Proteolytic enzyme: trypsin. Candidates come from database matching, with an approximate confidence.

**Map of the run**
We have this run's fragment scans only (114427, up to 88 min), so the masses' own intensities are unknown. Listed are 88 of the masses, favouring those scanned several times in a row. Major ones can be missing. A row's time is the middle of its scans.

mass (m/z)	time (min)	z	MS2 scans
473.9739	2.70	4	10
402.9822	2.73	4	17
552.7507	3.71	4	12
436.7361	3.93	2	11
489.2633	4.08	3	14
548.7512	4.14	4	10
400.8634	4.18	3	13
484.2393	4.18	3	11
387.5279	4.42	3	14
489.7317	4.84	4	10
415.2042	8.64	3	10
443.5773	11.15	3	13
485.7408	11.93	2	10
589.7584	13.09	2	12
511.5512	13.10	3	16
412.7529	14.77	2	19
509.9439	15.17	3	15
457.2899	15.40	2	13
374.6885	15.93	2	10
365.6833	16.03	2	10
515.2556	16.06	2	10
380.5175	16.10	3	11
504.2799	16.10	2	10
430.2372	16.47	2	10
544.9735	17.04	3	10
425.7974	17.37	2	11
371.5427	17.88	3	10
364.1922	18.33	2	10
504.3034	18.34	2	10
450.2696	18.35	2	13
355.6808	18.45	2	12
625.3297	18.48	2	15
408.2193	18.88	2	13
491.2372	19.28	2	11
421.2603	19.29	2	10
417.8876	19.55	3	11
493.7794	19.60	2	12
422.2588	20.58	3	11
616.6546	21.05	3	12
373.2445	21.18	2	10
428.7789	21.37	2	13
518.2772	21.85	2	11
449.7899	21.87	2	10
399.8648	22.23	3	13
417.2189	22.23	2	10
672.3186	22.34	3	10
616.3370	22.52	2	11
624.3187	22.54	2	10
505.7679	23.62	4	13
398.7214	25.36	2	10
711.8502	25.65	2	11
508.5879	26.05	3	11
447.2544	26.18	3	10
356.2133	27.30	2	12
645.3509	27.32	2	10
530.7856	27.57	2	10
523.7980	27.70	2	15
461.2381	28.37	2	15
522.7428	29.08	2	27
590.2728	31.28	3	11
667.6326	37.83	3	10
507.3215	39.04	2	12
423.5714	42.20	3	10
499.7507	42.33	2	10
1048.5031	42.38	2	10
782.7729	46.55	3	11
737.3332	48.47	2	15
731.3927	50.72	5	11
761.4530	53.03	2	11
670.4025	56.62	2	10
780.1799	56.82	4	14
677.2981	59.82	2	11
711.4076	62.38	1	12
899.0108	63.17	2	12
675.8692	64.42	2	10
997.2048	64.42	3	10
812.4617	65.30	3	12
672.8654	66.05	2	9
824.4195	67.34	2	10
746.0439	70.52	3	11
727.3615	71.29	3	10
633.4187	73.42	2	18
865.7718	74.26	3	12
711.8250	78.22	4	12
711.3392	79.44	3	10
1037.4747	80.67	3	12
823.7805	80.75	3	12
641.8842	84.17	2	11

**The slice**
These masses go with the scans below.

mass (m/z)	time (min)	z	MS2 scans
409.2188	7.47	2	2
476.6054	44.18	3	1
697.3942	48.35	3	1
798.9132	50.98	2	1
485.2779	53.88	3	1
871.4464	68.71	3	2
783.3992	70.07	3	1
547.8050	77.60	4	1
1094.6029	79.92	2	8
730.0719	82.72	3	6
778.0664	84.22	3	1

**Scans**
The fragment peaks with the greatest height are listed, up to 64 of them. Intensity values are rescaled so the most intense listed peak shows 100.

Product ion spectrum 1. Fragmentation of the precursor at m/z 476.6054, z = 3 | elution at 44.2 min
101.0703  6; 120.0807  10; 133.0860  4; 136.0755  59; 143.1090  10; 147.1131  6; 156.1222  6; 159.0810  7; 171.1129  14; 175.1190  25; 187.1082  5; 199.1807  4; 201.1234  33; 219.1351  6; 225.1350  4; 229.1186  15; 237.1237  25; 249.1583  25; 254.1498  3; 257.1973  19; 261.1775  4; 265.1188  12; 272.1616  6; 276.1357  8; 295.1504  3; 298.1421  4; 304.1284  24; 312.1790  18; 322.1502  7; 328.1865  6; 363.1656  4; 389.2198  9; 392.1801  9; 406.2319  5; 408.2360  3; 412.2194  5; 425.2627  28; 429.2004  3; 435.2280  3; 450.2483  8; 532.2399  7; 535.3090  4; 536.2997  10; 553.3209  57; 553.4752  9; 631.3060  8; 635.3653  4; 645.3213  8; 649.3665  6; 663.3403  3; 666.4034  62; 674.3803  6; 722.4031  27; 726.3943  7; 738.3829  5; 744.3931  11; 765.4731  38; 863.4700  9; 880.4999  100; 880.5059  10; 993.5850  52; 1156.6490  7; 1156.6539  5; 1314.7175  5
Peak labels: y1 +R at 175.1190, y2 +H at 312.1790, y3 +I at 425.2627, y4 +Q at 553.3209, y5 +L at 666.4034, y6 +V at 765.4731, y7 +D at 880.4999, y8 +I at 993.5850, y9 +Y at 1156.6490, y11 +GT at 1314.7175, b2 +LG at 171.1129, b3 +T at 272.1616, b4 +Y at 435.2280, b6 +ID at 663.3403, y2-NH3 at 295.1504, y3-NH3 at 408.2360, y4-H2O at 535.3090, y4-NH3 at 536.2997, y7-NH3 at 863.4700, b3-H2O at 254.1498, b6-H2O at 645.3213, b7-H2O at 744.3931, int(ID-CO) at 201.1234, int(ID) at 229.1186, int(TY-CO) at 237.1237, int(TY) at 265.1188, int(IDV) at 328.1865, int(YID) at 392.1801, Imm-Q at 101.0703, Imm-Y at 136.0755
Top hit: LGTYIDVLQIHR (firm)

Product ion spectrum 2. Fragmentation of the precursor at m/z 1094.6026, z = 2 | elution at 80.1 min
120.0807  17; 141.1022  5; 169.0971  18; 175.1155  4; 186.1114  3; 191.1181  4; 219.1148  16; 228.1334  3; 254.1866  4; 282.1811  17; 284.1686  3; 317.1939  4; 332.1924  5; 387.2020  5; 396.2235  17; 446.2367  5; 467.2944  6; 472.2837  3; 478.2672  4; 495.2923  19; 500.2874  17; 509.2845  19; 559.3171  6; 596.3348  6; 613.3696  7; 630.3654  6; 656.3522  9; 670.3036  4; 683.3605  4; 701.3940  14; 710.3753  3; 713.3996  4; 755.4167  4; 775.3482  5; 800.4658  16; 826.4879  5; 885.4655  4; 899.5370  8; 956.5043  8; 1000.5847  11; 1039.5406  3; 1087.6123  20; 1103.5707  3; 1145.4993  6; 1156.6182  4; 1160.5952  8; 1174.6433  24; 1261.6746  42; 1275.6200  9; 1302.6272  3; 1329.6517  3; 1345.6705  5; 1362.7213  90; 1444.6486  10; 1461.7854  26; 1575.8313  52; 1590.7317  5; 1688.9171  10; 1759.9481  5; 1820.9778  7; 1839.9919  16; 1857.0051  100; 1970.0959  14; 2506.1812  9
Peak labels: y1 +R at 175.1155, y3 +AA at 317.1939, y4 +E at 446.2367, y5 +L at 559.3171, y6 +A at 630.3654, y7 +A at 701.3940, y8 +V at 800.4658, y9 +V at 899.5370, y10 +T at 1000.5847, y11 +S at 1087.6123, y12 +S at 1174.6433, y13 +S at 1261.6746, y14 +T at 1362.7213, y15 +V at 1461.7854, y16 +N at 1575.8313, y17 +I at 1688.9171, y18 +A at 1759.9481, y19 +P at 1857.0051, y20 +I at 1970.0959, b2 +FA at 219.1148, b3 +I at 332.1924, b5 +PA at 500.2874, b6 +I at 613.3696, b8 +NV at 826.4879, y12-H2O at 1156.6182, y19-NH3 at 1839.9919, a2 at 191.1181, int(PA-CO) at 141.1022, int(PA) at 169.0971, int(IN) at 228.1334, int(AIP) at 282.1811, int(PAIN) at 396.2235, int(PAINV) at 495.2923, Imm-F at 120.0807
Top hit: FAIPAINVTSSSTVVAALEAAR (firm)

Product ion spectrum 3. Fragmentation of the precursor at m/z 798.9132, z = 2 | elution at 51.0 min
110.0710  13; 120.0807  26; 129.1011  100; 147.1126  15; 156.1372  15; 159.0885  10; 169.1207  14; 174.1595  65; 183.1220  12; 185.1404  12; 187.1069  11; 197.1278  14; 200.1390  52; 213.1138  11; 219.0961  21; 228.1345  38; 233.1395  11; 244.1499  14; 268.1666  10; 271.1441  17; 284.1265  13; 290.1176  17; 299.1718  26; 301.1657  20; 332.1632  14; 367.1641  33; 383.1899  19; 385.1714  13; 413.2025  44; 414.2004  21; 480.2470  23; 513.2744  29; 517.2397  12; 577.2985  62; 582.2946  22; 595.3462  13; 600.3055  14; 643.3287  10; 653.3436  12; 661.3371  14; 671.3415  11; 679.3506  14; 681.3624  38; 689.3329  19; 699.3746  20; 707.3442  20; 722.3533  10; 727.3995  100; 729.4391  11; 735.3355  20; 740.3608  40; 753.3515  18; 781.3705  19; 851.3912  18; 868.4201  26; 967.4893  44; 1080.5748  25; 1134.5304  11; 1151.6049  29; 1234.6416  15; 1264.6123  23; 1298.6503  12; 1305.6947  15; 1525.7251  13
Peak labels: y1 +K at 147.1126, y4 +DFA at 480.2470, y5 +P at 577.2985, y6 +Y at 740.3608, y7 +Q at 868.4201, y8 +V at 967.4893, y9 +L at 1080.5748, y10 +A at 1151.6049, y11 +M[Oxidation] at 1298.6503, b2 +NL at 228.1345, b3 +A at 299.1718, b5 +M[Oxidation]A at 517.2397, y1-H2O at 129.1011, y6-H2O at 722.3533, y7-NH3 at 851.3912, y11-CH4SO at 1234.6416, a2 at 200.1390, int(AM[Oxidation]A) at 290.1176, int(LAM[Oxidation]) at 332.1632, Imm-F at 120.0807
Top hit: NLAM[Oxidation]ALVQYPDFAK (firm)

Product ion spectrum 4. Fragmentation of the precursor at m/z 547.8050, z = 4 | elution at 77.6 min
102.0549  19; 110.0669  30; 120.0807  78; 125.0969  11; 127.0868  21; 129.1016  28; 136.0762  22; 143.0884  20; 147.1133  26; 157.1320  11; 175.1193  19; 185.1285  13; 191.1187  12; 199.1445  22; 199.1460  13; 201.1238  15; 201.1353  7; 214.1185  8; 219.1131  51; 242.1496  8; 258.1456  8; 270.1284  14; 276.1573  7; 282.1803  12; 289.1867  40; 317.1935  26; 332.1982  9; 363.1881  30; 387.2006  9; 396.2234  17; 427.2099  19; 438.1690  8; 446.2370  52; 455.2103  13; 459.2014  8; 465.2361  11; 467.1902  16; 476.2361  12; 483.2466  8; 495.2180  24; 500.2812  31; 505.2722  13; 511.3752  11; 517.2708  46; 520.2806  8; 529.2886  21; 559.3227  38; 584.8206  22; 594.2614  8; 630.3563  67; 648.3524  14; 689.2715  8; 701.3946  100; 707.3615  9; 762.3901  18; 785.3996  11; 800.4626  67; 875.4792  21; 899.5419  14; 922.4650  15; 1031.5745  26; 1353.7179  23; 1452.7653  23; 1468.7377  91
The same neutral mass as scan 2, in a different charge state, but 3 min earlier. The peaks in common include scan 2's b3, y1, y3, y4, y5, y6, y7 and y8.
Peak labels: y1 +R at 175.1193, y3 +AA at 317.1935, y4 +E at 446.2370, y5 +L at 559.3227, y6 +A at 630.3563, y7 +A at 701.3946, y8 +V at 800.4626, b2 +FA at 219.1131, b3 +I at 332.1982, a2 at 191.1187, int(VAA) at 242.1496, int(AIP) at 282.1803, int(PAIN) at 396.2234, Imm-E at 102.0549, Imm-F at 120.0807
Top hit: FAIPAINVTSSSTVVAALEAAR (firm)

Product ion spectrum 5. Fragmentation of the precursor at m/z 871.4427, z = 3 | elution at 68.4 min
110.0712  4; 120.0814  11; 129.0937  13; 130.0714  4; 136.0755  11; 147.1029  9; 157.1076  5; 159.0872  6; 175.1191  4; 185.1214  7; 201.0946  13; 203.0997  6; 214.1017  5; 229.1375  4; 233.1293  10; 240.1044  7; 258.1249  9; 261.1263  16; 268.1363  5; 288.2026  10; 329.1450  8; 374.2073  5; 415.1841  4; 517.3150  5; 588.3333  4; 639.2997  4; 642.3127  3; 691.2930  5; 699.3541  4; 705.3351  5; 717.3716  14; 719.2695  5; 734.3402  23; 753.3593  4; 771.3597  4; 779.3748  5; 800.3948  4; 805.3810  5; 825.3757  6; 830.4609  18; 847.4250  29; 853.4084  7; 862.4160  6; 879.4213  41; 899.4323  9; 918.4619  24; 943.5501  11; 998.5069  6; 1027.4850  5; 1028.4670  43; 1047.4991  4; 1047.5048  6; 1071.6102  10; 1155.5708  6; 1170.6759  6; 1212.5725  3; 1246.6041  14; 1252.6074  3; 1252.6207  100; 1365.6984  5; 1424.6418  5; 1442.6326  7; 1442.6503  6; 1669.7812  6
Peak labels: y5 at 588.3333, y6 +E at 717.3716, y7 +L at 830.4609, y8 +L at 943.5501, y9 +Q at 1071.6102, y10 +V at 1170.6759, b8 at 899.4323, b9 +E at 1028.4670, b11 +PS at 1212.5725, b13 +TE at 1442.6503, b14++ +V at 771.3597, b15 +Q at 1669.7812, y6-H2O at 699.3541, b13-H2O at 1424.6418, int(EPST) at 415.1841, int(PSTEVQ) at 642.3127, Imm-H at 110.0712, Imm-Y at 136.0755
Top hit: VGVHLDDYEPSTEVQLLEEALQK (good)
Probable co-eluting peptide: TM[Oxidation]AETALIAEQAIPYIPTYDDLR (3+, m/z 871.11): y1 at 175.1191, y2 at 288.2026, b7 at 734.3402, b8 at 847.4250, y7 at 879.4213, b9 at 918.4619, b10 at 1047.5048, y9 at 1155.5708, b12 at 1246.6041, y10 at 1252.6207

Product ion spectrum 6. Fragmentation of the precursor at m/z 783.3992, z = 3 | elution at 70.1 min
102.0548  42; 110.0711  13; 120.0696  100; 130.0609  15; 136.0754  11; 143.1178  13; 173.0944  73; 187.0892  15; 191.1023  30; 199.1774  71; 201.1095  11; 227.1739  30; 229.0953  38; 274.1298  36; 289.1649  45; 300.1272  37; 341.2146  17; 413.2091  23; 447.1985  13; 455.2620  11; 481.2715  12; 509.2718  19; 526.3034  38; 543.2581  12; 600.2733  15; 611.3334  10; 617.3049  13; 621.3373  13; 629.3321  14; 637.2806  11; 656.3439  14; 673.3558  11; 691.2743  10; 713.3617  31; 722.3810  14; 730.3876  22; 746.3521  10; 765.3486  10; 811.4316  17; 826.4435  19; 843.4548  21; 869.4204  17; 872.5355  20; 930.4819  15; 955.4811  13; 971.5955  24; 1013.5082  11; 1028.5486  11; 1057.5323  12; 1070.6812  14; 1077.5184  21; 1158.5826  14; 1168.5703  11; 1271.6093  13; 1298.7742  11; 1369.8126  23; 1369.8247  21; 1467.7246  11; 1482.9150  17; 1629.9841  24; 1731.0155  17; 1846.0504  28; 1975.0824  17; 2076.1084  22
Peak labels: y2 +AT at 191.1023, y6 at 629.3321, y9 +TTV at 930.4819, y10 +M[Oxidation] at 1077.5184, b2 +II at 227.1739, b3 +N at 341.2146, b4 +N at 455.2620, b5 +A at 526.3034, b6 +F at 673.3558, b7 +G at 730.3876, b11 at 1158.5826, y1-H2O at 102.0548, y2-H2O at 173.0944, y8-H2O at 811.4316, b5-NH3 at 509.2718, b6-NH3 at 656.3439, b7-NH3 at 713.3617, b8-NH3 at 826.4435, b9-NH3 at 955.4811, a2 at 199.1774, int(NNA) at 300.1272, int(NNAF) at 447.1985, Imm-H at 110.0711
Top hit: IINNAFGIEEGLM[Oxidation]TTVHSITAT (firm)

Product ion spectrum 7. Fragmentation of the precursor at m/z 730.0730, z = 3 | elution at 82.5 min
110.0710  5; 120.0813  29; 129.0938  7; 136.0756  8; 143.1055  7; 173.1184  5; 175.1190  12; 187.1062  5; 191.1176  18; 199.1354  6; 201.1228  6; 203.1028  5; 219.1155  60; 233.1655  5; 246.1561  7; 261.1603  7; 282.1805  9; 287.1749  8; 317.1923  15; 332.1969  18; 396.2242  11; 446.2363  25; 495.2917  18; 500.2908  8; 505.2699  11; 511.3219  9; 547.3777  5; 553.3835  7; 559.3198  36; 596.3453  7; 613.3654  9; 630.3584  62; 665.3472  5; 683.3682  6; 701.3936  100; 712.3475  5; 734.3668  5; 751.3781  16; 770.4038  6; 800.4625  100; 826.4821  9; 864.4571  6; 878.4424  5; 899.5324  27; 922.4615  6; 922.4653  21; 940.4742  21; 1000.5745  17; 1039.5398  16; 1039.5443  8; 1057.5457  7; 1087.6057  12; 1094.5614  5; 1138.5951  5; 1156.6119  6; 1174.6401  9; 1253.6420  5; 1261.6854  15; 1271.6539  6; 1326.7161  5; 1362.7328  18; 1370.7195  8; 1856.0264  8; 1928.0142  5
The same neutral mass as scan 4, in a different charge state, but 5 min later. Shared peaks include scan 4's b3, y1, y3, y4, y5, y6, y7 and y8.
Peak labels: y1 +R at 175.1190, y2 +A at 246.1561, y3 +A at 317.1923, y4 +E at 446.2363, y5 +L at 559.3198, y6 +A at 630.3584, y7 +A at 701.3936, y8 +V at 800.4625, y9 +V at 899.5324, y10 +T at 1000.5745, y11 +S at 1087.6057, y12 +S at 1174.6401, y13 +S at 1261.6854, y14 +T at 1362.7328, b2 +FA at 219.1155, b3 +I at 332.1969, b5 +PA at 500.2908, b6 +I at 613.3654, b8 +NV at 826.4821, b13-H2O at 1271.6539, b14-H2O at 1370.7195, a2 at 191.1176, int(VT) at 201.1228, int(AIP) at 282.1805, int(PAIN) at 396.2242, int(PAINV) at 495.2917, Imm-F at 120.0813
Top hit: FAIPAINVTSSSTVVAALEAAR (firm)

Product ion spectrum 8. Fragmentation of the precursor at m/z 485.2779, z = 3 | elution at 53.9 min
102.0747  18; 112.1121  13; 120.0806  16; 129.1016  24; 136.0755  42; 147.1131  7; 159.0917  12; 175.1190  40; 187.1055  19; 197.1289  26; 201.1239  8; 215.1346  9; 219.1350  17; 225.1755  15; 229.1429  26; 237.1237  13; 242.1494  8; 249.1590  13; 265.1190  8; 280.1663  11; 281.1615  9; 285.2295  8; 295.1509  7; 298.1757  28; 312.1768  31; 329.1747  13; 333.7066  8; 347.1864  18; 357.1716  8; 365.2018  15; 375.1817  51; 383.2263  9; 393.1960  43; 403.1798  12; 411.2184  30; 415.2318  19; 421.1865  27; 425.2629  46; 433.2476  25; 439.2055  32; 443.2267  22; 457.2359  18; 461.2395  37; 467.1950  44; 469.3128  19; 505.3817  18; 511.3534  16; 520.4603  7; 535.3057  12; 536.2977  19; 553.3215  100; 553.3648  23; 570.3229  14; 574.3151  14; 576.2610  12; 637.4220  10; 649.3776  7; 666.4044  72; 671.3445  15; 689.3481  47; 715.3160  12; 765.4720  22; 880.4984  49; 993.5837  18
Against scan 1, this peptide measures about 26.02 Da heavier. The peaks in common include scan 1's y1, y2, y3, y4, y5, y6, y7 and y8. Moved by the same mass: that scan's b2 to 197.1289, b3 to 298.1757, b4 to 461.2395, b6 to 689.3481.
Peak labels: y1 +R at 175.1190, y2 +H at 312.1768, y3 +I at 425.2629, y4 +Q at 553.3215, y5 +L at 666.4044, y5++ at 333.7066, y6 +V at 765.4720, y7 +D at 880.4984, y8 +I at 993.5837, b2 +[Delta:H(2)C(2)]-LG at 197.1289, b3 +T at 298.1757, b4 +Y at 461.2395, b6 +ID at 689.3481, y2-NH3 at 295.1509, y4-H2O at 535.3057, y4-NH3 at 536.2977, y5-NH3 at 649.3776, b3-H2O at 280.1663, b4-H2O at 443.2267, b6-H2O at 671.3445, a1 at 112.1121, a4 at 433.2476, int(TY-CO) at 237.1237, int(LQ) at 242.1494, int(TY) at 265.1190, Imm-Y at 136.0755
Top hit: [Delta:H(2)C(2)]-LGTYIDVLQIHR (good)

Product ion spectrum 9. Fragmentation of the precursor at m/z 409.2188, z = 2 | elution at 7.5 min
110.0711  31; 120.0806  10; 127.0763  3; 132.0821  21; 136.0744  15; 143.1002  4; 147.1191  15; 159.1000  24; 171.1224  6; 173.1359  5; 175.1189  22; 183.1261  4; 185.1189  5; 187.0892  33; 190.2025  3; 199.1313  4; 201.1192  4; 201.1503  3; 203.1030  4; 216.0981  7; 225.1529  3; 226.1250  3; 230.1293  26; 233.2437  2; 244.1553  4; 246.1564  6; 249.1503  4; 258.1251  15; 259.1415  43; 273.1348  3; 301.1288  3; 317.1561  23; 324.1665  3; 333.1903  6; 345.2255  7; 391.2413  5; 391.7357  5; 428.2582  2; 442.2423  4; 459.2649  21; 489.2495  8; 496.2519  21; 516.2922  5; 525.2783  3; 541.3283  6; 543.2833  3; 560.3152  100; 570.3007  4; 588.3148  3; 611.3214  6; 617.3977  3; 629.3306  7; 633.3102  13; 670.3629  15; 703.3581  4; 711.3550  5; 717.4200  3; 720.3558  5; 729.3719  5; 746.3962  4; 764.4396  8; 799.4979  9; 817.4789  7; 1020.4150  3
Peak labels: y1 +R at 175.1189, y2 +A at 246.1564, y3 +V at 345.2255, y4 +N at 459.2649, y5 +T at 560.3152, y6 +W at 746.3962, b2 +AW at 258.1251, y4-NH3 at 442.2423, y5-NH3 at 543.2833, y6-NH3 at 729.3719, a2 at 230.1293
Top hit: AWTNVAR (firm)

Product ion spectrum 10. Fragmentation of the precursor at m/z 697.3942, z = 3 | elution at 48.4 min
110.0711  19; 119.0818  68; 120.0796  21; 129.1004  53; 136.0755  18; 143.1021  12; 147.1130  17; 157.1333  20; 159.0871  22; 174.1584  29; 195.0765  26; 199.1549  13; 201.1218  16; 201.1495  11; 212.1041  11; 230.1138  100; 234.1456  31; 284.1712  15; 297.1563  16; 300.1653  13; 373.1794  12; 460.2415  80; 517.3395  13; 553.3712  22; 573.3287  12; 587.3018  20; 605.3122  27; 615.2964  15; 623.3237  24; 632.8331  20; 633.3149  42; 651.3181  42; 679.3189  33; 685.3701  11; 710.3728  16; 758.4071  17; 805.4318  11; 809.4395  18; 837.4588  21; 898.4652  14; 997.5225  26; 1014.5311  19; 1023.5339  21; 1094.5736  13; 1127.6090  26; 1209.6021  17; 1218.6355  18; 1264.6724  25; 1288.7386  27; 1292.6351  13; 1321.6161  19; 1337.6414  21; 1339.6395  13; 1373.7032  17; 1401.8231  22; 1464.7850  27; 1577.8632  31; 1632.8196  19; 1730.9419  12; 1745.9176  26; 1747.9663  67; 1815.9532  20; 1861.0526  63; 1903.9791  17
Peak labels: y1 +K at 147.1130, y2 +S at 234.1456, y4 +PE at 460.2415, y5 +L at 573.3287, y7 +AN at 758.4071, y9 +QQ at 1014.5311, y10 +L at 1127.6090, y11 +H at 1264.6724, y11++ at 632.8331, y13 +SL at 1464.7850, y14 +L at 1577.8632, y16 +GL at 1747.9663, y17 +L at 1861.0526, b2 +TQ at 230.1138, y15-NH3++ at 837.4588, y16-NH3 at 1730.9419, b2-H2O at 212.1041, Imm-H at 110.0711
Top hit: TQLGLLSLHLQQANLPESK (firm)

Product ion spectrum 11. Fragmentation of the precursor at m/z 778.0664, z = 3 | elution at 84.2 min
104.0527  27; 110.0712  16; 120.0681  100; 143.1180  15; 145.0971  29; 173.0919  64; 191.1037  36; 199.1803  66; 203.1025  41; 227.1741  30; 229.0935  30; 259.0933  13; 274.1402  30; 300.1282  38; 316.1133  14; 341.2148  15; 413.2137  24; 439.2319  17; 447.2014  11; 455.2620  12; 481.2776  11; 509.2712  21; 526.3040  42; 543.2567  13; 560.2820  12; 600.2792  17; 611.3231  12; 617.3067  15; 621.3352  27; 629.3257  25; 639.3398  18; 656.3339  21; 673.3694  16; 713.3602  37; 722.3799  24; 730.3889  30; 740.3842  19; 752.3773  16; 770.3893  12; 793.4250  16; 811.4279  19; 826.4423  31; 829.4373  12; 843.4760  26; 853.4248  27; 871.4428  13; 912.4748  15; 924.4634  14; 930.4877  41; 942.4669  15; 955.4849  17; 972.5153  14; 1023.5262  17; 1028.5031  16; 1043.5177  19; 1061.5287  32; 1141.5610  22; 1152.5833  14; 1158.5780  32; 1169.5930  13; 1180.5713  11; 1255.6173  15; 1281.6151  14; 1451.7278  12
Compared with scan 6, this peptide measures about 16.00 Da lighter. Shared peaks include that scan's b4, b5, b6, b7, b11, y2, y6 and y9. Moved by the same mass: scan 6's y10 to 1061.5287.
Peak labels: y2 +AT at 191.1037, y6 at 629.3257, y8 +TV at 829.4373, y9 +T at 930.4877, y10 +M at 1061.5287, b2 +II at 227.1741, b3 +N at 341.2148, b4 +N at 455.2620, b5 +A at 526.3040, b6 +F at 673.3694, b7 +G at 730.3889, b8 +I at 843.4760, b9 +E at 972.5153, b11 +EG at 1158.5780, y2-H2O at 173.0919, y3-H2O at 274.1402, y6-H2O at 611.3231, y8-H2O at 811.4279, y9-H2O at 912.4748, y10-H2O at 1043.5177, b5-NH3 at 509.2712, b6-NH3 at 656.3339, b7-NH3 at 713.3602, b8-NH3 at 826.4423, b9-NH3 at 955.4849, b11-NH3 at 1141.5610, a2 at 199.1803, int(TT) at 203.1025, int(NN) at 229.0935, int(EE) at 259.0933, int(NNA) at 300.1282, int(EEG) at 316.1133, int(INNA) at 413.2137, int(TTVH) at 439.2319, int(NNAF) at 447.2014, Imm-M at 104.0527, Imm-H at 110.0712
Top hit: IINNAFGIEEGLMTTVHSITAT (firm)

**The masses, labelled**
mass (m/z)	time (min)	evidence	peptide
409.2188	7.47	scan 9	AWTNVAR
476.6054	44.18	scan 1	LGTYIDVLQIHR
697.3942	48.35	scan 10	TQLGLLSLHLQQANLPESK
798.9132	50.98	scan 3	NLAM[Oxidation]ALVQYPDFAK
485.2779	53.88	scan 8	[Delta:H(2)C(2)]-LGTYIDVLQIHR
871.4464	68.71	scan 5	VGVHLDDYEPSTEVQLLEEALQK
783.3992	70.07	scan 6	IINNAFGIEEGLM[Oxidation]TTVHSITAT
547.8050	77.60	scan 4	FAIPAINVTSSSTVVAALEAAR
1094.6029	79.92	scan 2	FAIPAINVTSSSTVVAALEAAR
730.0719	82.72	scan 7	FAIPAINVTSSSTVVAALEAAR
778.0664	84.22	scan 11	IINNAFGIEEGLMTTVHSITAT